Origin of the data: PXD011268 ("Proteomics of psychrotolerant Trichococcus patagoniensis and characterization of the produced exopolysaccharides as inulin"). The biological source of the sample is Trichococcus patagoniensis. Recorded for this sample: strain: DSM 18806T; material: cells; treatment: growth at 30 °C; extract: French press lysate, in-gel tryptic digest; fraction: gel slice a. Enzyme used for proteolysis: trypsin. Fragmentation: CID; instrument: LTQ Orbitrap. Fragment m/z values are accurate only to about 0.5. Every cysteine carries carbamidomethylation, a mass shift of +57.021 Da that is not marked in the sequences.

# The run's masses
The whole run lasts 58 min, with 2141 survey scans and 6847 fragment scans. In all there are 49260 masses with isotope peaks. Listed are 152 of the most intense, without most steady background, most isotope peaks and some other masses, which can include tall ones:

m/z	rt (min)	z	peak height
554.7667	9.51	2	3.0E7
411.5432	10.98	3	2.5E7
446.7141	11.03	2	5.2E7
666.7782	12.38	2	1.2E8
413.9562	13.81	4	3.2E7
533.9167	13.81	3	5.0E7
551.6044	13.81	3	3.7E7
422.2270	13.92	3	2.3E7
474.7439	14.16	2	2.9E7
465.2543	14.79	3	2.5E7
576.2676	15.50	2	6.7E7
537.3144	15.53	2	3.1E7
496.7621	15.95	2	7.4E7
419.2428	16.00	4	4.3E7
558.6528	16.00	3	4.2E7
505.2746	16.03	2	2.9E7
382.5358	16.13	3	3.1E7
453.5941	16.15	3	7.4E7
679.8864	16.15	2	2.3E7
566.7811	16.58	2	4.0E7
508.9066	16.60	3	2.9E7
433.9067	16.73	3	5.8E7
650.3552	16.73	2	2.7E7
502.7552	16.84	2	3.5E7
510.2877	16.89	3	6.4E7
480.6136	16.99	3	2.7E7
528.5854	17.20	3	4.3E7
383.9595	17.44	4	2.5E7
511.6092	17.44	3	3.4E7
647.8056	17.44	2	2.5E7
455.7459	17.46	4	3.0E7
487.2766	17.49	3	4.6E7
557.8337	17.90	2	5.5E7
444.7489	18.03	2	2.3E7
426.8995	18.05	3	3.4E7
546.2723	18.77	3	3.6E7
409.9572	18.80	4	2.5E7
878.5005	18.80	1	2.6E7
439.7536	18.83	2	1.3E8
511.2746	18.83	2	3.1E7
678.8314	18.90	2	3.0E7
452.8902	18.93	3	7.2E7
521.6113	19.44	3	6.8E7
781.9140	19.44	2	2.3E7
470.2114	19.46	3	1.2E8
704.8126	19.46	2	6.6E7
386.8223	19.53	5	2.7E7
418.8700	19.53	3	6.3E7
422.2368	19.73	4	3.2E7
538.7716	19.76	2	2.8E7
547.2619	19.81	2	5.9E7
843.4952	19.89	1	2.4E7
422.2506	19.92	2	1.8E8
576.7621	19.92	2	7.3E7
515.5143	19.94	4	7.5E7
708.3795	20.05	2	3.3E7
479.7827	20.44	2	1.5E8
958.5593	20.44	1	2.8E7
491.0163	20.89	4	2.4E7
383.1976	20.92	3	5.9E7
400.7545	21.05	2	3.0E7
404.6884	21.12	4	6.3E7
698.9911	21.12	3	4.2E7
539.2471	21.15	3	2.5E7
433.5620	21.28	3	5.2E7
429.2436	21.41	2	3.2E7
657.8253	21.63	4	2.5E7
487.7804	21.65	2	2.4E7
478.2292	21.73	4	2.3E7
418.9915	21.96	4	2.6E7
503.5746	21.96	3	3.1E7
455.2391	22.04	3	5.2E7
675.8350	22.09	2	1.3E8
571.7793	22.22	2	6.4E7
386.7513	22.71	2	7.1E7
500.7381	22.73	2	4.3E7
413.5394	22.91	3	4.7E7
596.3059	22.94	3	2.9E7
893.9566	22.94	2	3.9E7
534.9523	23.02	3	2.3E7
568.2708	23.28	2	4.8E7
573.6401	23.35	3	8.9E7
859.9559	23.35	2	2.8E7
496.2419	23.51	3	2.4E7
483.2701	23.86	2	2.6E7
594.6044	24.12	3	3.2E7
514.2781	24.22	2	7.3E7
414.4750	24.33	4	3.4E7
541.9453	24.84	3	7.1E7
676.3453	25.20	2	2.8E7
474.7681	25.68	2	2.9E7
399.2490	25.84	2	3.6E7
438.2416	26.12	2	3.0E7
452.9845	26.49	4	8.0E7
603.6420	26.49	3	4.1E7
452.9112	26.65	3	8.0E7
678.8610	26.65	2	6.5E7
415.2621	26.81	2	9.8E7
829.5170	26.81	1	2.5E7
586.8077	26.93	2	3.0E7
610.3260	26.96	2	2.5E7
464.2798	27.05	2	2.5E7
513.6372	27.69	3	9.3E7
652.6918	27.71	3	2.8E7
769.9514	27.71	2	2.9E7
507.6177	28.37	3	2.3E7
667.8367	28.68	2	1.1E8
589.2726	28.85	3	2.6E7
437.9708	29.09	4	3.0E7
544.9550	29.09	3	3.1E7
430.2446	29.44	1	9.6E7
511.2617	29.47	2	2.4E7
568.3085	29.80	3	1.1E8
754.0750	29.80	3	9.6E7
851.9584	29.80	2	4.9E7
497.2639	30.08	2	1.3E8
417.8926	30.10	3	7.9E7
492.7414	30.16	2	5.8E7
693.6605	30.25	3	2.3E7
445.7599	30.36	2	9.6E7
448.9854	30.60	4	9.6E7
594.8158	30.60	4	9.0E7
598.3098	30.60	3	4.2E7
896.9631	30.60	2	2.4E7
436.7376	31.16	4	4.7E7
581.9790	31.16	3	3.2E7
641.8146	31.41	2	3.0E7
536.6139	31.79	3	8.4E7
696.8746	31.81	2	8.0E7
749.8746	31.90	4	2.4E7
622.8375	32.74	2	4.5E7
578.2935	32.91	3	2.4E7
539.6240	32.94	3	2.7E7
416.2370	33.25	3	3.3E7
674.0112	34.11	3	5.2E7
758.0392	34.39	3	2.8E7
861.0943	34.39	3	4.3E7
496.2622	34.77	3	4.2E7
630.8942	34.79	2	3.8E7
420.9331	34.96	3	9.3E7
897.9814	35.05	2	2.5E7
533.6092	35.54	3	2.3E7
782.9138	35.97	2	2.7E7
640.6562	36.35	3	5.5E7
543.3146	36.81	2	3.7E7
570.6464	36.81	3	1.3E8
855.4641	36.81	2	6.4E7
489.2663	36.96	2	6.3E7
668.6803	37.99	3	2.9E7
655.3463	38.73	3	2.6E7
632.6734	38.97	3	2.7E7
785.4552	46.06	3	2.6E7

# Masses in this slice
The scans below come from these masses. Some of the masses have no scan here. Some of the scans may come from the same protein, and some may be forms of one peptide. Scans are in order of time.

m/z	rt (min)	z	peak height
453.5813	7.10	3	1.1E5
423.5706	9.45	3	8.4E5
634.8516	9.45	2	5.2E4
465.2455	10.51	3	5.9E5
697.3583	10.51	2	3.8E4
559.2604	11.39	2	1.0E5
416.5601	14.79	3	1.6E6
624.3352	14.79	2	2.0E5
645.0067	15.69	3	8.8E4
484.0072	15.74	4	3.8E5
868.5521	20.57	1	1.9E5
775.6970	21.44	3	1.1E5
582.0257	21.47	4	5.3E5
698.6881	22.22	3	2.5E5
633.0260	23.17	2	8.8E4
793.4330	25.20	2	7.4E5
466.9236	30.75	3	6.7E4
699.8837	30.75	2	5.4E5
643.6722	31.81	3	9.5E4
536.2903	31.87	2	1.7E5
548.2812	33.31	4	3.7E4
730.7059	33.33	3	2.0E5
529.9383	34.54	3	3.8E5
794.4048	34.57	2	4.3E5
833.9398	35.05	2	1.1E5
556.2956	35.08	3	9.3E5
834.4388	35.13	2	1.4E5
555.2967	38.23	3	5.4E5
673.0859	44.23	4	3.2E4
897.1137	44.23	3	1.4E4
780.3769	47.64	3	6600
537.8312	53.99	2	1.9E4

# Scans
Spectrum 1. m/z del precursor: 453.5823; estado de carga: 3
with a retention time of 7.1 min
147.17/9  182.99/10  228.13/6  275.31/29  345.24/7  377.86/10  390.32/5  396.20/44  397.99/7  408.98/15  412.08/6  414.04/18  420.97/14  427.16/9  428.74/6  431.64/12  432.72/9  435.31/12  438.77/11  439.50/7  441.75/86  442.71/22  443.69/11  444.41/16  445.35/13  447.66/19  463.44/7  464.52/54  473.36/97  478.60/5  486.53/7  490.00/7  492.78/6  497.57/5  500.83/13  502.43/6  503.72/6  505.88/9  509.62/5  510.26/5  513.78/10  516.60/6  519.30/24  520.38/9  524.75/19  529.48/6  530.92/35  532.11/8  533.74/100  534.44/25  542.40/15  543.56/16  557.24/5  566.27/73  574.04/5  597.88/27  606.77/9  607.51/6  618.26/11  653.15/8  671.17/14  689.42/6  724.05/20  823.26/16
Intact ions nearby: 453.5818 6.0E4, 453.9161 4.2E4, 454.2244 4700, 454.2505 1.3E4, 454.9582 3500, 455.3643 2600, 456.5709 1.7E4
Putative peptide: QVADQKAVEDKK (prob. 99%)
Matched peaks:
147.17/9 [y1]  182.99/10 [?]  228.13/6 [b2]  275.31/29 [y2]  345.24/7 [y6^2]  377.86/10 [?]  390.32/5 [y3]  396.20/44 [b4-H2O]  397.99/7 [?]  408.98/15 [?]  412.08/6 [?]  414.04/18 [?]  420.97/14 [b8^2]  427.16/9 [?]  428.74/6 [?]  431.64/12 [?]  432.72/9 [?]  435.31/12 [?]  438.77/11 [?]  439.50/7 [?]  441.75/86 [?]  442.71/22 [?]  443.69/11 [?]  444.41/16 [?]  445.35/13 [?]  447.66/19 [prec-H2O^3]  463.44/7 [?]  464.52/54 [y8-H2O^2]  473.36/97 [y8^2]  478.60/5 [?]  486.53/7 [?]  490.00/7 [?]  492.78/6 [?]  497.57/5 [?]  500.83/13 [?]  502.43/6 [?]  503.72/6 [?]  505.88/9 [?]  509.62/5 [?]  510.26/5 [?]  513.78/10 [?]  516.60/6 [?]  519.30/24 [y4]  520.38/9 [y4 iso1]  524.75/19 [?]  529.48/6 [?]  530.92/35 [y9^2]  532.11/8 [?]  533.74/100 [b10-H2O^2]  534.44/25 [?]  542.40/15 [b5]  543.56/16 [?]  557.24/5 [?]  566.27/73 [y10^2]  574.04/5 [?]  597.88/27 [b11-H2O^2]  606.77/9 [?]  607.51/6 [?]  618.26/11 [y5]  653.15/8 [?]  671.17/14 [?]  689.42/6 [y6]  724.05/20 [?]  823.26/16 [?]

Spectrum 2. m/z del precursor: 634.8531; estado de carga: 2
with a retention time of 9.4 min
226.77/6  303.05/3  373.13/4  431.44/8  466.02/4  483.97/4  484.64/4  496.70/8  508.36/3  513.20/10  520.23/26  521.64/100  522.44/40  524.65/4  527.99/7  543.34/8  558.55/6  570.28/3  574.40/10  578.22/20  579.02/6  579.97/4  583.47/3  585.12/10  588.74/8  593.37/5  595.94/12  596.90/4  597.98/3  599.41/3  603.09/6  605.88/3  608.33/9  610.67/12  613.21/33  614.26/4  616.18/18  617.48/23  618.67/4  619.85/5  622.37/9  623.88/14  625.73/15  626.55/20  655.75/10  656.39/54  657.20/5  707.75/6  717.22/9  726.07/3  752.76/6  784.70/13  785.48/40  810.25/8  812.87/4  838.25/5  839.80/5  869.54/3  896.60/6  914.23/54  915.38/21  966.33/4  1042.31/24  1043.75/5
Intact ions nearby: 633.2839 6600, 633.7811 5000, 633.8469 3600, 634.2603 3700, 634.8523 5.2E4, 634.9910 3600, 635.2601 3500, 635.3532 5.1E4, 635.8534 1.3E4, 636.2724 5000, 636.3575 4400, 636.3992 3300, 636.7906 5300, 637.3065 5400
Putative peptide: LIKEEPQQQR (prob. 99%)
Matched peaks:
226.77/6 [?]  303.05/3 [y2]  373.13/4 [?]  431.44/8 [?]  466.02/4 [?]  483.97/4 [?]  484.64/4 [?]  496.70/8 [?]  508.36/3 [?]  513.20/10 [?]  520.23/26 [?]  521.64/100 [y8^2]  522.44/40 [?]  524.65/4 [?]  527.99/7 [?]  543.34/8 [?]  558.55/6 [?]  570.28/3 [?]  574.40/10 [?]  578.22/20 [y9^2]  579.02/6 [?]  579.97/4 [?]  583.47/3 [?]  585.12/10 [?]  588.74/8 [?]  593.37/5 [?]  595.94/12 [?]  596.90/4 [?]  597.98/3 [?]  599.41/3 [?]  603.09/6 [?]  605.88/3 [?]  608.33/9 [?]  610.67/12 [?]  613.21/33 [b5]  614.26/4 [b5 iso1]  616.18/18 [?]  617.48/23 [?]  618.67/4 [?]  619.85/5 [?]  622.37/9 [?]  623.88/14 [?]  625.73/15 [prec-H2O^2]  626.55/20 [prec-NH3^2]  655.75/10 [?]  656.39/54 [y5]  657.20/5 [y5 iso1]  707.75/6 [?]  717.22/9 [?]  726.07/3 [?]  752.76/6 [?]  784.70/13 [?]  785.48/40 [y6]  810.25/8 [?]  812.87/4 [?]  838.25/5 [b7]  839.80/5 [?]  869.54/3 [?]  896.60/6 [?]  914.23/54 [y7]  915.38/21 [y7 iso1]  966.33/4 [b8]  1042.31/24 [y8]  1043.75/5 [?]

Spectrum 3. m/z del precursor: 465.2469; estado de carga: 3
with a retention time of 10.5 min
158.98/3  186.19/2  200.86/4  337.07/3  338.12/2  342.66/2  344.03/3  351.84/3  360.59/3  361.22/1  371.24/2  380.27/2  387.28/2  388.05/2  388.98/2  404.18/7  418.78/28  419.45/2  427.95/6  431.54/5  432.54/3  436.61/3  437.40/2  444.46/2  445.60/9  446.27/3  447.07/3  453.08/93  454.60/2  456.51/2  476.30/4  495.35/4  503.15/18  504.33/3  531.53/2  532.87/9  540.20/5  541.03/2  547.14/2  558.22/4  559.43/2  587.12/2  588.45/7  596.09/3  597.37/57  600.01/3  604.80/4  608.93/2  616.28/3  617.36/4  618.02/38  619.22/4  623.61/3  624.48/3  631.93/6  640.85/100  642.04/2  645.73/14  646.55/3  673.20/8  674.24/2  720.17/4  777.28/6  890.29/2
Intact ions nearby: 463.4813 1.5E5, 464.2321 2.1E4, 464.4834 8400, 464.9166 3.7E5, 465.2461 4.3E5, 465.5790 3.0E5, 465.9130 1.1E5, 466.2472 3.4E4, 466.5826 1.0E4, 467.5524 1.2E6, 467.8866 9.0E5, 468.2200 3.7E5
Putative peptide: ISELDSKQSSATK (prob. 99%)
Matched peaks:
158.98/3 [?]  186.19/2 [?]  200.86/4 [?]  337.07/3 [?]  338.12/2 [?]  342.66/2 [?]  344.03/3 [?]  351.84/3 [?]  360.59/3 [?]  361.22/1 [?]  371.24/2 [?]  380.27/2 [?]  387.28/2 [?]  388.05/2 [?]  388.98/2 [?]  404.18/7 [?]  418.78/28 [y8^2]  419.45/2 [?]  427.95/6 [?]  431.54/5 [?]  432.54/3 [?]  436.61/3 [?]  437.40/2 [?]  444.46/2 [?]  445.60/9 [?]  446.27/3 [?]  447.07/3 [?]  453.08/93 [?]  454.60/2 [?]  456.51/2 [?]  476.30/4 [?]  495.35/4 [?]  503.15/18 [?]  504.33/3 [?]  531.53/2 [?]  532.87/9 [y10^2]  540.20/5 [b5-H2O]  541.03/2 [b5-H2O iso1]  547.14/2 [?]  558.22/4 [b5]  559.43/2 [?]  587.12/2 [?]  588.45/7 [?]  596.09/3 [?]  597.37/57 [y11^2]  600.01/3 [?]  604.80/4 [?]  608.93/2 [?]  616.28/3 [?]  617.36/4 [?]  618.02/38 [?]  619.22/4 [?]  623.61/3 [?]  624.48/3 [b12^2]  631.93/6 [?]  640.85/100 [y12^2]  642.04/2 [?]  645.73/14 [?]  646.55/3 [?]  673.20/8 [?]  674.24/2 [?]  720.17/4 [?]  777.28/6 [?]  890.29/2 [?]

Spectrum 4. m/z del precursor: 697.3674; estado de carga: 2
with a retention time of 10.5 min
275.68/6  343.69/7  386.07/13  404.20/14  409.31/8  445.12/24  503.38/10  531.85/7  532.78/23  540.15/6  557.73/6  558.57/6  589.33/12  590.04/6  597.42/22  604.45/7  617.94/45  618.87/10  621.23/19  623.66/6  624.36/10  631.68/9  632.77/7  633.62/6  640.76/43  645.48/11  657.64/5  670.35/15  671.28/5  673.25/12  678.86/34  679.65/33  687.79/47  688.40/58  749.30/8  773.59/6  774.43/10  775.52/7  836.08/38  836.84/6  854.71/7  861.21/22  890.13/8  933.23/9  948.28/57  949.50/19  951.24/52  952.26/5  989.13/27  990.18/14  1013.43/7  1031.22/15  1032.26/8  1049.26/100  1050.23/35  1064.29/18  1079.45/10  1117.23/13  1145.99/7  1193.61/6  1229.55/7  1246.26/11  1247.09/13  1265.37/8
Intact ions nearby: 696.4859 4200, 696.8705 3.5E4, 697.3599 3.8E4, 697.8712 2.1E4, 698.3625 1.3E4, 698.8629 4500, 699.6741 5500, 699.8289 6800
Same neutral mass as scan 3, in a different charge state and at about the same time. The peaks in common include scan 3's b12^2, y10^2, y11^2 and y12^2.
Putative peptide: ISELDSKQSSATK (prob. 99%)
Matched peaks:
275.68/6 [?]  343.69/7 [?]  386.07/13 [?]  404.20/14 [?]  409.31/8 [?]  445.12/24 [?]  503.38/10 [?]  531.85/7 [?]  532.78/23 [y10^2]  540.15/6 [b5-H2O]  557.73/6 [?]  558.57/6 [?]  589.33/12 [?]  590.04/6 [?]  597.42/22 [y11^2]  604.45/7 [?]  617.94/45 [?]  618.87/10 [?]  621.23/19 [y6]  623.66/6 [?]  624.36/10 [b12^2]  631.68/9 [?]  632.77/7 [?]  633.62/6 [?]  640.76/43 [y12^2]  645.48/11 [?]  657.64/5 [?]  670.35/15 [?]  671.28/5 [?]  673.25/12 [?]  678.86/34 [?]  679.65/33 [?]  687.79/47 [?]  688.40/58 [prec-H2O^2]  749.30/8 [y7]  773.59/6 [?]  774.43/10 [?]  775.52/7 [?]  836.08/38 [y8]  836.84/6 [?]  854.71/7 [?]  861.21/22 [?]  890.13/8 [?]  933.23/9 [y9-H2O]  948.28/57 [?]  949.50/19 [?]  951.24/52 [y9]  952.26/5 [y9 iso1]  989.13/27 [?]  990.18/14 [?]  1013.43/7 [?]  1031.22/15 [?]  1032.26/8 [?]  1049.26/100 [?]  1050.23/35 [?]  1064.29/18 [y10]  1079.45/10 [?]  1117.23/13 [?]  1145.99/7 [?]  1193.61/6 [?]  1229.55/7 [b12-H2O]  1246.26/11 [?]  1247.09/13 [?]  1265.37/8 [?]

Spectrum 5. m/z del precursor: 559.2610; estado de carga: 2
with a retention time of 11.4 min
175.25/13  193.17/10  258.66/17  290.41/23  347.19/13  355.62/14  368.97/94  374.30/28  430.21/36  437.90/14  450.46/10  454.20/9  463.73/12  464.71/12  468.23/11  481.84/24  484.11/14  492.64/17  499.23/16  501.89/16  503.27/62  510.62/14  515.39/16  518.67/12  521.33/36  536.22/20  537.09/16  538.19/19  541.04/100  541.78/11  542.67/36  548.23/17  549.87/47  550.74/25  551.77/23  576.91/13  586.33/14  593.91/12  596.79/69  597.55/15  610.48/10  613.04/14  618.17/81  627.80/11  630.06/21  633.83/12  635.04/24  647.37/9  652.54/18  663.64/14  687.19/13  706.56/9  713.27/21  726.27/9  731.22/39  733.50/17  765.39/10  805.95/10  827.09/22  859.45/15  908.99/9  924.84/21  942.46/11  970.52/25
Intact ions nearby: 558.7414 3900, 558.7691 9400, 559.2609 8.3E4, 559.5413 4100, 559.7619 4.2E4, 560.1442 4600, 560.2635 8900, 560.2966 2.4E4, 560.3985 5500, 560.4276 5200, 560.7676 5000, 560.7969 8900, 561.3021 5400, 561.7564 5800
Putative peptide: EEQLDEQAR (prob. 99%)
Matched peaks:
175.25/13 [y1]  193.17/10 [?]  258.66/17 [?]  290.41/23 [?]  347.19/13 [?]  355.62/14 [?]  368.97/94 [b3-H2O]  374.30/28 [y3]  430.21/36 [y7^2]  437.90/14 [?]  450.46/10 [?]  454.20/9 [?]  463.73/12 [?]  464.71/12 [?]  468.23/11 [?]  481.84/24 [?]  484.11/14 [?]  492.64/17 [?]  499.23/16 [?]  501.89/16 [?]  503.27/62 [y4]  510.62/14 [?]  515.39/16 [?]  518.67/12 [?]  521.33/36 [?]  536.22/20 [?]  537.09/16 [?]  538.19/19 [?]  541.04/100 [?]  541.78/11 [?]  542.67/36 [?]  548.23/17 [?]  549.87/47 [prec-H2O^2]  550.74/25 [?]  551.77/23 [?]  576.91/13 [?]  586.33/14 [?]  593.91/12 [?]  596.79/69 [?]  597.55/15 [?]  610.48/10 [?]  613.04/14 [?]  618.17/81 [y5]  627.80/11 [?]  630.06/21 [?]  633.83/12 [?]  635.04/24 [?]  647.37/9 [?]  652.54/18 [?]  663.64/14 [?]  687.19/13 [?]  706.56/9 [?]  713.27/21 [?]  726.27/9 [b6-H2O]  731.22/39 [y6]  733.50/17 [?]  765.39/10 [?]  805.95/10 [?]  827.09/22 [?]  859.45/15 [y7]  908.99/9 [?]  924.84/21 [?]  942.46/11 [?]  970.52/25 [?]

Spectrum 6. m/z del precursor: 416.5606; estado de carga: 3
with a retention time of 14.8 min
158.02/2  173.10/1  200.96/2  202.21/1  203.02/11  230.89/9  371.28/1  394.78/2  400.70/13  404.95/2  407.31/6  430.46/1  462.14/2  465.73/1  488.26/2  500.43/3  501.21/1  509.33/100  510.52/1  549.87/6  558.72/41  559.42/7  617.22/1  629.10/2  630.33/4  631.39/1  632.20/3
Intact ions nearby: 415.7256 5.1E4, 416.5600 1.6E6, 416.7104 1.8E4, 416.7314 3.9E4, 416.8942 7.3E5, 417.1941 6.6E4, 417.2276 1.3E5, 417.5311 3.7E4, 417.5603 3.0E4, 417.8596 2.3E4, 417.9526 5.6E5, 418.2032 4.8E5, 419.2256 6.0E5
Putative peptide: MVSANKELVEK (prob. 99%)
Matched peaks:
158.02/2 [?]  173.10/1 [?]  200.96/2 [?]  202.21/1 [?]  203.02/11 [a2]  230.89/9 [b2]  371.28/1 [?]  394.78/2 [?]  400.70/13 [?]  404.95/2 [?]  407.31/6 [?]  430.46/1 [?]  462.14/2 [?]  465.73/1 [?]  488.26/2 [?]  500.43/3 [y9-H2O^2]  501.21/1 [?]  509.33/100 [y9^2]  510.52/1 [?]  549.87/6 [y10-H2O^2]  558.72/41 [y10^2]  559.42/7 [?]  617.22/1 [?]  629.10/2 [?]  630.33/4 [?]  631.39/1 [?]  632.20/3 [?]

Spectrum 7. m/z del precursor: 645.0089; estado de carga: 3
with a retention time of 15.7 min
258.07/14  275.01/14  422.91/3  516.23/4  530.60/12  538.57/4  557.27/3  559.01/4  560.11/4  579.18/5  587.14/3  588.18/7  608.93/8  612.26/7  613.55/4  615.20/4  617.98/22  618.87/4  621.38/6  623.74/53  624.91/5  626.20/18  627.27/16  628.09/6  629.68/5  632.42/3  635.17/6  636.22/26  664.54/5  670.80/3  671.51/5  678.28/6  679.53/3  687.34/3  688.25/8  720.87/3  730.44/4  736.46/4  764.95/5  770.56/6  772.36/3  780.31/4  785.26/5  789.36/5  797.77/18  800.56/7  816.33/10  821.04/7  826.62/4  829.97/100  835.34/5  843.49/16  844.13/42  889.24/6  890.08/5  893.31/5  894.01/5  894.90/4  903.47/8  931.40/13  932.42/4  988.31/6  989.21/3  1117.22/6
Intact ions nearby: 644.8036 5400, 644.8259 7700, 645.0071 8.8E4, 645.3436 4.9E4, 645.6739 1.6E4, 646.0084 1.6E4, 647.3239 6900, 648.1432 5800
Putative peptide: M(ox)VSANKELVEKQVADQK (prob. 99%)
Matched peaks:
258.07/14 [y2-NH3]  275.01/14 [y2]  422.91/3 [?]  516.23/4 [?]  530.60/12 [?]  538.57/4 [?]  557.27/3 [?]  559.01/4 [?]  560.11/4 [?]  579.18/5 [y10^2]  587.14/3 [?]  588.18/7 [?]  608.93/8 [?]  612.26/7 [?]  613.55/4 [?]  615.20/4 [?]  617.98/22 [?]  618.87/4 [?]  621.38/6 [?]  623.74/53 [b11^2]  624.91/5 [?]  626.20/18 [?]  627.27/16 [?]  628.09/6 [?]  629.68/5 [?]  632.42/3 [?]  635.17/6 [?]  636.22/26 [?]  664.54/5 [?]  670.80/3 [?]  671.51/5 [?]  678.28/6 [?]  679.53/3 [?]  687.34/3 [b12^2]  688.25/8 [y6]  720.87/3 [?]  730.44/4 [?]  736.46/4 [?]  764.95/5 [y13^2]  770.56/6 [?]  772.36/3 [b14^2]  780.31/4 [?]  785.26/5 [?]  789.36/5 [?]  797.77/18 [?]  800.56/7 [y14^2]  816.33/10 [y7]  821.04/7 [?]  826.62/4 [?]  829.97/100 [b15^2]  835.34/5 [?]  843.49/16 [?]  844.13/42 [y15^2]  889.24/6 [b8]  890.08/5 [?]  893.31/5 [?]  894.01/5 [?]  894.90/4 [?]  903.47/8 [?]  931.40/13 [?]  932.42/4 [?]  988.31/6 [b9]  989.21/3 [b9 iso1]  1117.22/6 [?]

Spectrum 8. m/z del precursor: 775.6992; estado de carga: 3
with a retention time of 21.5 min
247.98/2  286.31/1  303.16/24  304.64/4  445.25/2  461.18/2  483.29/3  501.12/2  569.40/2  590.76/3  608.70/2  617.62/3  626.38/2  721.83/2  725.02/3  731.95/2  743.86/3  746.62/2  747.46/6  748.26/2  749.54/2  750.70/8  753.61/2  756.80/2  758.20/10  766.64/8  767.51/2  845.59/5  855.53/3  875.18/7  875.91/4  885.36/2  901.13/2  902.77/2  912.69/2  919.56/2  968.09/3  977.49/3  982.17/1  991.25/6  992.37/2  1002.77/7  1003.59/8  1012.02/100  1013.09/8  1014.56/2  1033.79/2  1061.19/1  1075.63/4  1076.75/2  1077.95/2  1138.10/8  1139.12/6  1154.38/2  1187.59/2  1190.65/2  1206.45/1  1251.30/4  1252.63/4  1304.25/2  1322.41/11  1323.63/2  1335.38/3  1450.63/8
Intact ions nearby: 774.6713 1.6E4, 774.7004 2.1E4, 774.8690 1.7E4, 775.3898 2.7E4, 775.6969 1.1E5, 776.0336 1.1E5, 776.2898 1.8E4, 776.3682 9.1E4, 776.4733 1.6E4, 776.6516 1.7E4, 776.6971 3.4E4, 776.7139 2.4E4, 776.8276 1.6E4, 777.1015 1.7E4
Putative peptide: ATAESDREMFLAQKEEADQR (prob. 99%)
Matched peaks:
247.98/2 [?]  286.31/1 [?]  303.16/24 [y2]  304.64/4 [?]  445.25/2 [?]  461.18/2 [?]  483.29/3 [?]  501.12/2 [?]  569.40/2 [?]  590.76/3 [?]  608.70/2 [?]  617.62/3 [?]  626.38/2 [?]  721.83/2 [?]  725.02/3 [?]  731.95/2 [?]  743.86/3 [?]  746.62/2 [?]  747.46/6 [?]  748.26/2 [?]  749.54/2 [?]  750.70/8 [?]  753.61/2 [?]  756.80/2 [?]  758.20/10 [?]  766.64/8 [?]  767.51/2 [?]  845.59/5 [?]  855.53/3 [?]  875.18/7 [y7]  875.91/4 [y14^2]  885.36/2 [?]  901.13/2 [?]  902.77/2 [?]  912.69/2 [?]  919.56/2 [?]  968.09/3 [?]  977.49/3 [?]  982.17/1 [?]  991.25/6 [b9]  992.37/2 [b9 iso1]  1002.77/7 [?]  1003.59/8 [?]  1012.02/100 [b18^2]  1013.09/8 [?]  1014.56/2 [?]  1033.79/2 [?]  1061.19/1 [?]  1075.63/4 [?]  1076.75/2 [?]  1077.95/2 [?]  1138.10/8 [b10]  1139.12/6 [b10 iso1]  1154.38/2 [?]  1187.59/2 [?]  1190.65/2 [?]  1206.45/1 [?]  1251.30/4 [b11]  1252.63/4 [?]  1304.25/2 [?]  1322.41/11 [b12]  1323.63/2 [?]  1335.38/3 [?]  1450.63/8 [b13]

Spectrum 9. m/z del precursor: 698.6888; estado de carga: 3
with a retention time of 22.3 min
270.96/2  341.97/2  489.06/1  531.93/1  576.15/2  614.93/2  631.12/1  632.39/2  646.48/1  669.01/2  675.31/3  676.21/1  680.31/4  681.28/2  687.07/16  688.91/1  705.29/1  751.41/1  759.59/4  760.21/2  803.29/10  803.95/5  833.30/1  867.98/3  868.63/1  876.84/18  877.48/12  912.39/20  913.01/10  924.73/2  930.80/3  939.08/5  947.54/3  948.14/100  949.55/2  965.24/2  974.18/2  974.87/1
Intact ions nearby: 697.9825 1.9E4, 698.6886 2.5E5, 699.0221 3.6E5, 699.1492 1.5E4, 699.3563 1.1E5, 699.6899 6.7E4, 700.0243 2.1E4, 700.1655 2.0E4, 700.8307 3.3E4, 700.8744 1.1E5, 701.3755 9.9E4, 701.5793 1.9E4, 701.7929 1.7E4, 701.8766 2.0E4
Putative peptide: AQAAFSNLNDKTQESVSGVK (prob. 99%)
Matched peaks:
270.96/2 [b3]  341.97/2 [b4]  489.06/1 [?]  531.93/1 [?]  576.15/2 [?]  614.93/2 [?]  631.12/1 [?]  632.39/2 [?]  646.48/1 [?]  669.01/2 [?]  675.31/3 [?]  676.21/1 [?]  680.31/4 [?]  681.28/2 [?]  687.07/16 [y7-H2O or b13-NH3^2]  688.91/1 [?]  705.29/1 [?]  751.41/1 [?]  759.59/4 [?]  760.21/2 [?]  803.29/10 [?]  803.95/5 [?]  833.30/1 [?]  867.98/3 [y16-H2O^2]  868.63/1 [?]  876.84/18 [y16^2]  877.48/12 [?]  912.39/20 [y17^2]  913.01/10 [?]  924.73/2 [?]  930.80/3 [?]  939.08/5 [y18-H2O^2]  947.54/3 [?]  948.14/100 [y18^2]  949.55/2 [?]  965.24/2 [?]  974.18/2 [?]  974.87/1 [?]

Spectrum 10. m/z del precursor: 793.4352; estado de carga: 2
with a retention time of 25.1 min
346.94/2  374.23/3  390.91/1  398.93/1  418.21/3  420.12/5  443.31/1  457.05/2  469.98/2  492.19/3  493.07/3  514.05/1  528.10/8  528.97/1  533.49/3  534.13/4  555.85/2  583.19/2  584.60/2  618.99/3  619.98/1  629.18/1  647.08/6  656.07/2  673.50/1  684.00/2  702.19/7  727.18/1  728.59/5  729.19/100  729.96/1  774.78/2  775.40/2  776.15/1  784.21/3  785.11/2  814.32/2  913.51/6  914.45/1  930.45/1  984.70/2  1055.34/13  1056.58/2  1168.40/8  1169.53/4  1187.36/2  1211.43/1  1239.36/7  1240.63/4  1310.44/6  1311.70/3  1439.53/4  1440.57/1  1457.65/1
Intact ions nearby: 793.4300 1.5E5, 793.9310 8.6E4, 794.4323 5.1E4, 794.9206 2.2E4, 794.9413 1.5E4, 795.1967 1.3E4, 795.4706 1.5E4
Putative peptide: RIEQESAVAALAAEK (prob. 99%)
Matched peaks:
346.94/2 [?]  374.23/3 [?]  390.91/1 [?]  398.93/1 [?]  418.21/3 [y4]  420.12/5 [?]  443.31/1 [?]  457.05/2 [?]  469.98/2 [?]  492.19/3 [?]  493.07/3 [?]  514.05/1 [?]  528.10/8 [?]  528.97/1 [?]  533.49/3 [?]  534.13/4 [?]  555.85/2 [?]  583.19/2 [?]  584.60/2 [?]  618.99/3 [?]  619.98/1 [?]  629.18/1 [?]  647.08/6 [?]  656.07/2 [?]  673.50/1 [?]  684.00/2 [?]  702.19/7 [?]  727.18/1 [?]  728.59/5 [?]  729.19/100 [?]  729.96/1 [?]  774.78/2 [?]  775.40/2 [?]  776.15/1 [?]  784.21/3 [prec-H2O^2]  785.11/2 [?]  814.32/2 [b7]  913.51/6 [?]  914.45/1 [?]  930.45/1 [?]  984.70/2 [?]  1055.34/13 [b10]  1056.58/2 [?]  1168.40/8 [b11]  1169.53/4 [?]  1187.36/2 [?]  1211.43/1 [?]  1239.36/7 [b12]  1240.63/4 [?]  1310.44/6 [b13]  1311.70/3 [?]  1439.53/4 [b14]  1440.57/1 [b14 iso1]  1457.65/1 [?]

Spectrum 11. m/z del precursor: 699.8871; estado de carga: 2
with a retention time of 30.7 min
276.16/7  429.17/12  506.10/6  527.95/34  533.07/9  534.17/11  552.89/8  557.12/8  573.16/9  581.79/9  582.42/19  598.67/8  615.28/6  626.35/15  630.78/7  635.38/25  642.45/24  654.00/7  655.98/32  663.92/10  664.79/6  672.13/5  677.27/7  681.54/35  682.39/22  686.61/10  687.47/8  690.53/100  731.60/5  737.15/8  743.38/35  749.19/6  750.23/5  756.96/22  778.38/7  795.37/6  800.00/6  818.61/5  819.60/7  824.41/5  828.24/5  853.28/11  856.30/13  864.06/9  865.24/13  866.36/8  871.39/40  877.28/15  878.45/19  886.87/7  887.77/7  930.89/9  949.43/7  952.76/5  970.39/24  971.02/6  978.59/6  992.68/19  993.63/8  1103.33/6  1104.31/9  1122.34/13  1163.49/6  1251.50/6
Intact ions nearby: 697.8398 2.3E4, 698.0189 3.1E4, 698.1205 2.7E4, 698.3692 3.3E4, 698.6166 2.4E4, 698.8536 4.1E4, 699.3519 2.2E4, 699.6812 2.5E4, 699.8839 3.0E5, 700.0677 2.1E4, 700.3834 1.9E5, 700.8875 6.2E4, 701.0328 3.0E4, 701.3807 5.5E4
Putative peptide: SDLLVQTPEQLR (prob. 90%)
Matched peaks:
276.16/7 [?]  429.17/12 [b4]  506.10/6 [?]  527.95/34 [b5]  533.07/9 [?]  534.17/11 [?]  552.89/8 [?]  557.12/8 [?]  573.16/9 [?]  581.79/9 [?]  582.42/19 [?]  598.67/8 [y10^2]  615.28/6 [?]  626.35/15 [?]  630.78/7 [?]  635.38/25 [?]  642.45/24 [y5]  654.00/7 [?]  655.98/32 [b6 or y11^2]  663.92/10 [?]  664.79/6 [?]  672.13/5 [?]  677.27/7 [?]  681.54/35 [?]  682.39/22 [?]  686.61/10 [?]  687.47/8 [?]  690.53/100 [prec-H2O^2]  731.60/5 [?]  737.15/8 [?]  743.38/35 [y6]  749.19/6 [?]  750.23/5 [?]  756.96/22 [?]  778.38/7 [?]  795.37/6 [?]  800.00/6 [?]  818.61/5 [?]  819.60/7 [?]  824.41/5 [?]  828.24/5 [?]  853.28/11 [y7-H2O]  856.30/13 [?]  864.06/9 [?]  865.24/13 [?]  866.36/8 [?]  871.39/40 [y7]  877.28/15 [?]  878.45/19 [?]  886.87/7 [?]  887.77/7 [?]  930.89/9 [?]  949.43/7 [?]  952.76/5 [?]  970.39/24 [y8]  971.02/6 [?]  978.59/6 [?]  992.68/19 [?]  993.63/8 [?]  1103.33/6 [?]  1104.31/9 [?]  1122.34/13 [?]  1163.49/6 [?]  1251.50/6 [?]

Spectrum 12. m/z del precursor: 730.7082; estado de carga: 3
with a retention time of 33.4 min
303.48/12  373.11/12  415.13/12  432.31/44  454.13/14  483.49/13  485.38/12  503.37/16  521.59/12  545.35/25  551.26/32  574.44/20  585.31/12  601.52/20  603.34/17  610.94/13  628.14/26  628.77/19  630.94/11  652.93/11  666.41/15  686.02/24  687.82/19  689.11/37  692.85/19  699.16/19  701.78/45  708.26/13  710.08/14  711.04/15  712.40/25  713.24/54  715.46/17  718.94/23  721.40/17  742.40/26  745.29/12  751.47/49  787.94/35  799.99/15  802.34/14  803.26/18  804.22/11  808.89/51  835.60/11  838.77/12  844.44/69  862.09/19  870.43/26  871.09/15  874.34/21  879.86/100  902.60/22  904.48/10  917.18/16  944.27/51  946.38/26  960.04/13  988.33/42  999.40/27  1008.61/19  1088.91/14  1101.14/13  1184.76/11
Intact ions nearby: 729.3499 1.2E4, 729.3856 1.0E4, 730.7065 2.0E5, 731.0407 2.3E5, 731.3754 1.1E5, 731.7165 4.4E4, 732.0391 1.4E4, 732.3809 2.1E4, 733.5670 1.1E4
Putative peptide: QSSATKNLSAITAEVDAAEQR (prob. 99%)
Matched peaks:
303.48/12 [?]  373.11/12 [?]  415.13/12 [?]  432.31/44 [y3]  454.13/14 [?]  483.49/13 [?]  485.38/12 [?]  503.37/16 [?]  521.59/12 [?]  545.35/25 [y10^2]  551.26/32 [b11^2]  574.44/20 [?]  585.31/12 [?]  601.52/20 [y11^2 or b12^2]  603.34/17 [b6]  610.94/13 [?]  628.14/26 [?]  628.77/19 [?]  630.94/11 [?]  652.93/11 [?]  666.41/15 [?]  686.02/24 [?]  687.82/19 [?]  689.11/37 [y6]  692.85/19 [b14-H2O^2]  699.16/19 [b7-H2O]  701.78/45 [b14^2]  708.26/13 [?]  710.08/14 [?]  711.04/15 [?]  712.40/25 [?]  713.24/54 [?]  715.46/17 [?]  718.94/23 [?]  721.40/17 [?]  742.40/26 [?]  745.29/12 [?]  751.47/49 [b15^2]  787.94/35 [?]  799.99/15 [?]  802.34/14 [?]  803.26/18 [?]  804.22/11 [?]  808.89/51 [b16^2]  835.60/11 [?]  838.77/12 [?]  844.44/69 [b17^2]  862.09/19 [?]  870.43/26 [?]  871.09/15 [?]  874.34/21 [?]  879.86/100 [b18^2]  902.60/22 [?]  904.48/10 [?]  917.18/16 [y8 or b9]  944.27/51 [y18^2 or b19^2]  946.38/26 [?]  960.04/13 [?]  988.33/42 [y9 or b10]  999.40/27 [?]  1008.61/19 [b20^2]  1088.91/14 [?]  1101.14/13 [?]  1184.76/11 [?]

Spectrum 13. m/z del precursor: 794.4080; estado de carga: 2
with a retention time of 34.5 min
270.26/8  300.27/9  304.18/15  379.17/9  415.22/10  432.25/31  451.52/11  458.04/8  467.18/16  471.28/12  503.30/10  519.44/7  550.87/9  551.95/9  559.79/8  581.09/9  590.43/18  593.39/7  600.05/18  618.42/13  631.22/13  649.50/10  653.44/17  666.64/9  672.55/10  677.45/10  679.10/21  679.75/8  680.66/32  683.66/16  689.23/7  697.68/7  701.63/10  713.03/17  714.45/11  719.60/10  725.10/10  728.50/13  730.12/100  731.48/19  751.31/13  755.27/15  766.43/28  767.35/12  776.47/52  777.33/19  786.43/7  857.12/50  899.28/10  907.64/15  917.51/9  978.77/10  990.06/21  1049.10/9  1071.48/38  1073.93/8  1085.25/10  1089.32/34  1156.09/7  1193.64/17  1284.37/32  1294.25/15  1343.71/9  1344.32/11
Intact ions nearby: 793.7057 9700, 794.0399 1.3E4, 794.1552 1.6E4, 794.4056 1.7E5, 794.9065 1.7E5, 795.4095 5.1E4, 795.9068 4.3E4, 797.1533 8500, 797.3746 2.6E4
Putative peptide: NLSAITAEVDAAEQR (prob. 98%)
Matched peaks:
270.26/8 [?]  300.27/9 [?]  304.18/15 [?]  379.17/9 [?]  415.22/10 [?]  432.25/31 [y3]  451.52/11 [?]  458.04/8 [?]  467.18/16 [?]  471.28/12 [a5]  503.30/10 [y4]  519.44/7 [?]  550.87/9 [?]  551.95/9 [?]  559.79/8 [?]  581.09/9 [?]  590.43/18 [?]  593.39/7 [?]  600.05/18 [b6]  618.42/13 [?]  631.22/13 [?]  649.50/10 [?]  653.44/17 [?]  666.64/9 [?]  672.55/10 [?]  677.45/10 [?]  679.10/21 [?]  679.75/8 [?]  680.66/32 [y13^2]  683.66/16 [?]  689.23/7 [y6]  697.68/7 [?]  701.63/10 [?]  713.03/17 [?]  714.45/11 [?]  719.60/10 [?]  725.10/10 [?]  728.50/13 [?]  730.12/100 [?]  731.48/19 [?]  751.31/13 [?]  755.27/15 [?]  766.43/28 [?]  767.35/12 [?]  776.47/52 [?]  777.33/19 [?]  786.43/7 [?]  857.12/50 [?]  899.28/10 [b9 or y8-H2O]  907.64/15 [?]  917.51/9 [y8]  978.77/10 [?]  990.06/21 [?]  1049.10/9 [?]  1071.48/38 [?]  1073.93/8 [?]  1085.25/10 [b11]  1089.32/34 [y10]  1156.09/7 [?]  1193.64/17 [?]  1284.37/32 [?]  1294.25/15 [?]  1343.71/9 [?]  1344.32/11 [?]

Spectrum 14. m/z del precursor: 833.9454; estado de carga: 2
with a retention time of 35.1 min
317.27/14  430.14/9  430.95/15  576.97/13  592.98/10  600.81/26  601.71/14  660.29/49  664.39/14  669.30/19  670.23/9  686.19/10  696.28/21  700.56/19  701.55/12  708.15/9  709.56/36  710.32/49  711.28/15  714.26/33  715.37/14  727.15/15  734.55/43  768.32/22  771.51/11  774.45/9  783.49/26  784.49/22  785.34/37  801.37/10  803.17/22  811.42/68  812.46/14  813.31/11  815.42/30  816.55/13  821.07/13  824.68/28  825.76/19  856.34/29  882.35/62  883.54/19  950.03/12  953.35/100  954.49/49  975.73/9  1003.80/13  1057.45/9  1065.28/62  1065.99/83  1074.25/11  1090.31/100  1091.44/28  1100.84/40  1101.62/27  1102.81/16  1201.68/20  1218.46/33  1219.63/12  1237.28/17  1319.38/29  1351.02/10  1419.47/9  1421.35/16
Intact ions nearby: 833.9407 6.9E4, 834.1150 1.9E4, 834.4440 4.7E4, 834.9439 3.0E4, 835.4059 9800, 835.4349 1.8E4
Putative peptide: TFVTQHAAFAYLAAR (prob. 99%)
Matched peaks:
317.27/14 [y3]  430.14/9 [y4]  430.95/15 [?]  576.97/13 [b5]  592.98/10 [y5]  600.81/26 [?]  601.71/14 [?]  660.29/49 [y12^2]  664.39/14 [y6]  669.30/19 [?]  670.23/9 [?]  686.19/10 [a6]  696.28/21 [b6-H2O]  700.56/19 [?]  701.55/12 [?]  708.15/9 [?]  709.56/36 [?]  710.32/49 [y13^2]  711.28/15 [?]  714.26/33 [b6]  715.37/14 [b6 iso1]  727.15/15 [?]  734.55/43 [?]  768.32/22 [b7-NH3]  771.51/11 [?]  774.45/9 [?]  783.49/26 [y14^2]  784.49/22 [?]  785.34/37 [b7]  801.37/10 [?]  803.17/22 [?]  811.42/68 [y7]  812.46/14 [y7 iso1]  813.31/11 [?]  815.42/30 [?]  816.55/13 [?]  821.07/13 [?]  824.68/28 [prec-H2O^2]  825.76/19 [?]  856.34/29 [b8]  882.35/62 [y8]  883.54/19 [y8 iso1]  950.03/12 [?]  953.35/100 [y9]  954.49/49 [y9 iso1]  975.73/9 [?]  1003.80/13 [?]  1057.45/9 [b10-NH3]  1065.28/62 [?]  1065.99/83 [?]  1074.25/11 [b10]  1090.31/100 [y10]  1091.44/28 [y10 iso1]  1100.84/40 [?]  1101.62/27 [?]  1102.81/16 [?]  1201.68/20 [?]  1218.46/33 [y11]  1219.63/12 [y11 iso1]  1237.28/17 [b11]  1319.38/29 [y12]  1351.02/10 [?]  1419.47/9 [?]  1421.35/16 [?]

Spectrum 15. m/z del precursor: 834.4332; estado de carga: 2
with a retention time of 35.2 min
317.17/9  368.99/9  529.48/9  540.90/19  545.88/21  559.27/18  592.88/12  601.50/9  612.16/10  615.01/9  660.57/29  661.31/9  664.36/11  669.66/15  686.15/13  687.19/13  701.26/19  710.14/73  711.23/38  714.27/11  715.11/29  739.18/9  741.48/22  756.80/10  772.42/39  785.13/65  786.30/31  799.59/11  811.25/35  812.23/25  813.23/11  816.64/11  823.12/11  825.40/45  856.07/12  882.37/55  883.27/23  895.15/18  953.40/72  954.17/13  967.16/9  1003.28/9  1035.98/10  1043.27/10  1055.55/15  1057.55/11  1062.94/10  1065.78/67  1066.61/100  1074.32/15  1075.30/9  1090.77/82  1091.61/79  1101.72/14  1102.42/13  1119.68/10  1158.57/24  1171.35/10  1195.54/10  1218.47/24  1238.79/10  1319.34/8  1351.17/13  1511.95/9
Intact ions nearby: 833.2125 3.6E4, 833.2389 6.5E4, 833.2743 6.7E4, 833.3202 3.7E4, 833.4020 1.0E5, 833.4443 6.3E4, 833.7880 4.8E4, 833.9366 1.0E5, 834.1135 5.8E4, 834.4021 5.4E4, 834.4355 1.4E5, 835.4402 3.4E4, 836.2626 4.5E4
Putative peptide: TFVTQHAAFAYLAAR as its M+1 isotope (prob. 85%); other (prob. 15%)
Matched peaks:
317.17/9 [y3]  368.99/9 [?]  529.48/9 [?]  540.90/19 [?]  545.88/21 [y10^2]  559.27/18 [b5-H2O]  592.88/12 [?]  601.50/9 [?]  612.16/10 [?]  615.01/9 [?]  660.57/29 [y12^2]  661.31/9 [?]  664.36/11 [y6]  669.66/15 [?]  686.15/13 [a6]  687.19/13 [?]  701.26/19 [?]  710.14/73 [y13^2]  711.23/38 [?]  714.27/11 [b6]  715.11/29 [?]  739.18/9 [?]  741.48/22 [?]  756.80/10 [?]  772.42/39 [?]  785.13/65 [b7]  786.30/31 [b7 iso1]  799.59/11 [?]  811.25/35 [y7]  812.23/25 [?]  813.23/11 [?]  816.64/11 [?]  823.12/11 [?]  825.40/45 [?]  856.07/12 [?]  882.37/55 [y8]  883.27/23 [y8 iso1]  895.15/18 [?]  953.40/72 [y9]  954.17/13 [?]  967.16/9 [?]  1003.28/9 [b9]  1035.98/10 [?]  1043.27/10 [?]  1055.55/15 [?]  1057.55/11 [?]  1062.94/10 [?]  1065.78/67 [?]  1066.61/100 [?]  1074.32/15 [b10]  1075.30/9 [b10 iso1]  1090.77/82 [y10]  1091.61/79 [?]  1101.72/14 [?]  1102.42/13 [?]  1119.68/10 [?]  1158.57/24 [?]  1171.35/10 [?]  1195.54/10 [?]  1218.47/24 [y11]  1238.79/10 [?]  1319.34/8 [y12]  1351.17/13 [?]  1511.95/9 [?]

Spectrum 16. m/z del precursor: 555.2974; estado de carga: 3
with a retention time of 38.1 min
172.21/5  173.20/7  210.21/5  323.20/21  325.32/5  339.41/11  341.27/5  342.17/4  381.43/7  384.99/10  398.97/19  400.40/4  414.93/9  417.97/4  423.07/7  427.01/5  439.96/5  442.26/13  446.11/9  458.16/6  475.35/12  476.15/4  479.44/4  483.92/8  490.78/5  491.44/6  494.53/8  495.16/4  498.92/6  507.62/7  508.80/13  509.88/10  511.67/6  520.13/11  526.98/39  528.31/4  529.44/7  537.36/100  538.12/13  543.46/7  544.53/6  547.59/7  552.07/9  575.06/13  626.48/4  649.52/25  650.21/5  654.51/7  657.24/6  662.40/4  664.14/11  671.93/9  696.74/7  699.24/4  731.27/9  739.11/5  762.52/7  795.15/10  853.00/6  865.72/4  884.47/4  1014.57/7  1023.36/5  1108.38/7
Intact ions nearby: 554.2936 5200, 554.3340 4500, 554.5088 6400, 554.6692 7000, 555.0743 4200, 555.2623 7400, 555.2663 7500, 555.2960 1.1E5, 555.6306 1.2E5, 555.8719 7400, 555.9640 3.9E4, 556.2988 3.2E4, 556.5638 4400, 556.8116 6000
Putative peptide: unidentified

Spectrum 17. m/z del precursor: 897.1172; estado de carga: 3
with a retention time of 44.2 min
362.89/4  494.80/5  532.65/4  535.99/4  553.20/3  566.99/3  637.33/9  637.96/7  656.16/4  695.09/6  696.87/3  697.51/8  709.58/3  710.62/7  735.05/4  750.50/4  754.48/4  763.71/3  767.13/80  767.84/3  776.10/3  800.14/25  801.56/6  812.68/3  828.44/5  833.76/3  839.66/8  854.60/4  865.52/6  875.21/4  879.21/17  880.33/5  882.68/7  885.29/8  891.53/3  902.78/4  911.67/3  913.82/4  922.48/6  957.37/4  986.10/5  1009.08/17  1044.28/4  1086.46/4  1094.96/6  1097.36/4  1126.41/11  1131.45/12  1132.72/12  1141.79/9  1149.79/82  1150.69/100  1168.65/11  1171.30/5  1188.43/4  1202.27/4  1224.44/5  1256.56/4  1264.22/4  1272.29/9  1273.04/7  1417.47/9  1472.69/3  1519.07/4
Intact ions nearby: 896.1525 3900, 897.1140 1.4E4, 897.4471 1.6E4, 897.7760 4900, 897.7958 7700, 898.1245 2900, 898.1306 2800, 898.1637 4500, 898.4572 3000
Putative peptide: AGYVPGKDVVLAMDAASSEFYNKEK (prob. 99%)
Matched peaks:
362.89/4 [?]  494.80/5 [?]  532.65/4 [?]  535.99/4 [?]  553.20/3 [?]  566.99/3 [?]  637.33/9 [y11^2]  637.96/7 [?]  656.16/4 [?]  695.09/6 [y12^2]  696.87/3 [?]  697.51/8 [?]  709.58/3 [?]  710.62/7 [?]  735.05/4 [?]  750.50/4 [?]  754.48/4 [?]  763.71/3 [?]  767.13/80 [y21^3]  767.84/3 [?]  776.10/3 [?]  800.14/25 [y22^3]  801.56/6 [?]  812.68/3 [?]  828.44/5 [y6]  833.76/3 [?]  839.66/8 [?]  854.60/4 [?]  865.52/6 [?]  875.21/4 [?]  879.21/17 [?]  880.33/5 [?]  882.68/7 [?]  885.29/8 [?]  891.53/3 [?]  902.78/4 [?]  911.67/3 [?]  913.82/4 [?]  922.48/6 [?]  957.37/4 [y7]  986.10/5 [?]  1009.08/17 [y18^2]  1044.28/4 [?]  1086.46/4 [b21^2]  1094.96/6 [?]  1097.36/4 [?]  1126.41/11 [?]  1131.45/12 [y9]  1132.72/12 [?]  1141.79/9 [?]  1149.79/82 [y21^2]  1150.69/100 [?]  1168.65/11 [?]  1171.30/5 [?]  1188.43/4 [?]  1202.27/4 [?]  1224.44/5 [?]  1256.56/4 [y11-NH3]  1264.22/4 [?]  1272.29/9 [b24^2 or y23-H2O^2]  1273.04/7 [?]  1417.47/9 [?]  1472.69/3 [?]  1519.07/4 [?]

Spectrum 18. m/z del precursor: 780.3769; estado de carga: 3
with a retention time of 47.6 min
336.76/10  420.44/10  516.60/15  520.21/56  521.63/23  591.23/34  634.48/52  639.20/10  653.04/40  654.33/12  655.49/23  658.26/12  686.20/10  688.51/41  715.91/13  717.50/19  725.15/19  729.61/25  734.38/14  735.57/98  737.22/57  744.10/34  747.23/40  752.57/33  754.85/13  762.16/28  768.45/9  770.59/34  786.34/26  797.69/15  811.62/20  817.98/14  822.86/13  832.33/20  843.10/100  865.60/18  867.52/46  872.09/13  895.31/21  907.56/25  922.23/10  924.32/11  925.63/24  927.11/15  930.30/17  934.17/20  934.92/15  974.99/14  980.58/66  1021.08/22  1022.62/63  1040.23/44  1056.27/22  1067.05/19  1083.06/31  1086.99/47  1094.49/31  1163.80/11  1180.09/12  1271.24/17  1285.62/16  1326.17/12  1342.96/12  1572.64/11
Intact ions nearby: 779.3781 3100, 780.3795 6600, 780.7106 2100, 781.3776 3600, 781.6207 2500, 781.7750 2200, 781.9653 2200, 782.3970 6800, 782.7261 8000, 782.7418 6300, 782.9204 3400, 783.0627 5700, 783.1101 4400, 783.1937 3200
Putative peptide: unknown

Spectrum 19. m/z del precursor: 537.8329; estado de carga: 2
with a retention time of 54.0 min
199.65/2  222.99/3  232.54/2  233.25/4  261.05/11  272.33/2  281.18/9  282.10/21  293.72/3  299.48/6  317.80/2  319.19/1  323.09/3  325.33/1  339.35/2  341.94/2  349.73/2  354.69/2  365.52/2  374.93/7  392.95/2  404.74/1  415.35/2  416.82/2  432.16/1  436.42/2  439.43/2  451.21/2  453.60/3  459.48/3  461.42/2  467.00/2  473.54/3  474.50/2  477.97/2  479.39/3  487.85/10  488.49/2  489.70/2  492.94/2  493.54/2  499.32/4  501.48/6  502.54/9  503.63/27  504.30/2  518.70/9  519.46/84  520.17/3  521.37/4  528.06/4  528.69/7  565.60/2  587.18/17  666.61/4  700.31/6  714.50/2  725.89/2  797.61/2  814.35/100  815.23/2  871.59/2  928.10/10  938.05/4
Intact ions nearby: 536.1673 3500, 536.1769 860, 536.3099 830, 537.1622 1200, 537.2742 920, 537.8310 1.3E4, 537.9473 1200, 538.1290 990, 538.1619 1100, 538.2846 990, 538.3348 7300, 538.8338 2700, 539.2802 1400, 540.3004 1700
Putative peptide: FINIVDLLK (prob. 95%)
Matched peaks:
199.65/2 [?]  222.99/3 [?]  232.54/2 [?]  233.25/4 [?]  261.05/11 [b2]  272.33/2 [?]  281.18/9 [?]  282.10/21 [?]  293.72/3 [?]  299.48/6 [?]  317.80/2 [?]  319.19/1 [?]  323.09/3 [?]  325.33/1 [?]  339.35/2 [?]  341.94/2 [?]  349.73/2 [?]  354.69/2 [?]  365.52/2 [?]  374.93/7 [b3]  392.95/2 [?]  404.74/1 [?]  415.35/2 [?]  416.82/2 [?]  432.16/1 [?]  436.42/2 [?]  439.43/2 [?]  451.21/2 [?]  453.60/3 [?]  459.48/3 [?]  461.42/2 [?]  467.00/2 [?]  473.54/3 [?]  474.50/2 [?]  477.97/2 [?]  479.39/3 [?]  487.85/10 [y4 or b4]  488.49/2 [?]  489.70/2 [?]  492.94/2 [?]  493.54/2 [?]  499.32/4 [?]  501.48/6 [?]  502.54/9 [?]  503.63/27 [?]  504.30/2 [?]  518.70/9 [?]  519.46/84 [?]  520.17/3 [?]  521.37/4 [?]  528.06/4 [?]  528.69/7 [prec-H2O^2]  565.60/2 [?]  587.18/17 [y5 or b5]  666.61/4 [?]  700.31/6 [y6]  714.50/2 [?]  725.89/2 [?]  797.61/2 [?]  814.35/100 [y7]  815.23/2 [?]  871.59/2 [?]  928.10/10 [b8]  938.05/4 [?]

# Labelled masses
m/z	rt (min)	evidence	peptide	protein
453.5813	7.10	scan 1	QVADQKAVEDKK	Peptidoglycan hydrolase CwlO-like protein (A0A2T5IPG4)
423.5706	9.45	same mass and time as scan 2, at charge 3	LIKEEPQQQR	mutS2
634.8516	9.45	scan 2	LIKEEPQQQR	mutS2
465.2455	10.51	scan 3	ISELDSKQSSATK	Peptidoglycan hydrolase CwlO-like protein (A0A2T5IPG4)
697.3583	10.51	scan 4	ISELDSKQSSATK	Peptidoglycan hydrolase CwlO-like protein (A0A2T5IPG4)
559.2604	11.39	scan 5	EEQLDEQAR	Peptidoglycan hydrolase CwlO-like protein (A0A2T5IPG4)
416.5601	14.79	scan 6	MVSANKELVEK	Peptidoglycan hydrolase CwlO-like protein (A0A2T5IPG4)
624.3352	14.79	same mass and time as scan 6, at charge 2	MVSANKELVEK	Peptidoglycan hydrolase CwlO-like protein (A0A2T5IPG4)
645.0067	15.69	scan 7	M(ox)VSANKELVEKQVADQK	Peptidoglycan hydrolase CwlO-like protein (A0A2T5IPG4)
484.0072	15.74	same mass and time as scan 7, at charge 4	M(ox)VSANKELVEKQVADQK	Peptidoglycan hydrolase CwlO-like protein (A0A2T5IPG4)
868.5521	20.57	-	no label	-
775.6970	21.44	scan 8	ATAESDREMFLAQKEEADQR	Peptidoglycan hydrolase CwlO-like protein (A0A2T5IPG4)
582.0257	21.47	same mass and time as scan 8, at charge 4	ATAESDREMFLAQKEEADQR	Peptidoglycan hydrolase CwlO-like protein (A0A2T5IPG4)
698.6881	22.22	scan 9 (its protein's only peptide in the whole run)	AQAAFSNLNDKTQESVSGVK	ATP-binding cassette subfamily B protein (A0A2T5IKA6) (rests on one peptide)
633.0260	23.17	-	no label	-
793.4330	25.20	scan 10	RIEQESAVAALAAEK	Peptidoglycan hydrolase CwlO-like protein (A0A2T5IPG4)
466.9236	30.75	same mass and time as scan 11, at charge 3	SDLLVQTPEQLR	NADPH-dependent 2,4-dienoyl-CoA reductase/sulfur reductase-like enzyme (A0A2T5IPG5)
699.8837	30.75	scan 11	SDLLVQTPEQLR	NADPH-dependent 2,4-dienoyl-CoA reductase/sulfur reductase-like enzyme (A0A2T5IPG5)
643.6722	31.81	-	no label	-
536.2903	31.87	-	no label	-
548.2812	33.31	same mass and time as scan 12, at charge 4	QSSATKNLSAITAEVDAAEQR	Peptidoglycan hydrolase CwlO-like protein (A0A2T5IPG4)
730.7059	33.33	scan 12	QSSATKNLSAITAEVDAAEQR	Peptidoglycan hydrolase CwlO-like protein (A0A2T5IPG4)
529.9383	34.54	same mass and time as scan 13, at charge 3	NLSAITAEVDAAEQR	Peptidoglycan hydrolase CwlO-like protein (A0A2T5IPG4)
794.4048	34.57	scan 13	NLSAITAEVDAAEQR	Peptidoglycan hydrolase CwlO-like protein (A0A2T5IPG4)
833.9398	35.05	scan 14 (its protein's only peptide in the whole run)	TFVTQHAAFAYLAAR	Zinc transport system substrate-binding protein (A0A2T5IMP8) (rests on one peptide)
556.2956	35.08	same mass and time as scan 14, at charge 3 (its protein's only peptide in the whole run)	TFVTQHAAFAYLAAR	Zinc transport system substrate-binding protein (A0A2T5IMP8) (rests on one peptide)
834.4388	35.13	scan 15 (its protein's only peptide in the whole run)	TFVTQHAAFAYLAAR as its M+1 isotope	Zinc transport system substrate-binding protein (A0A2T5IMP8) (rests on one peptide)
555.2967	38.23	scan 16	no label	-
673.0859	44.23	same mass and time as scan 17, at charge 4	AGYVPGKDVVLAMDAASSEFYNKEK	eno
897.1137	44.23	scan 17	AGYVPGKDVVLAMDAASSEFYNKEK	eno
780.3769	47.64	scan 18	no label	-
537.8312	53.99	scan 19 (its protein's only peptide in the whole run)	FINIVDLLK	Probable phosphoketolase (A0A2T5INI0) (rests on one peptide)

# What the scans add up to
- Scans 1, 3, 4, 5, 6, 7, 8, 10, 12 and 13: 9 peptides of Peptidoglycan hydrolase CwlO-like protein (C8U37_10364, A0A2T5IPG4). These scans cover residues 41-68, 101-109, 143-165 and 193-227 of its 440 residues.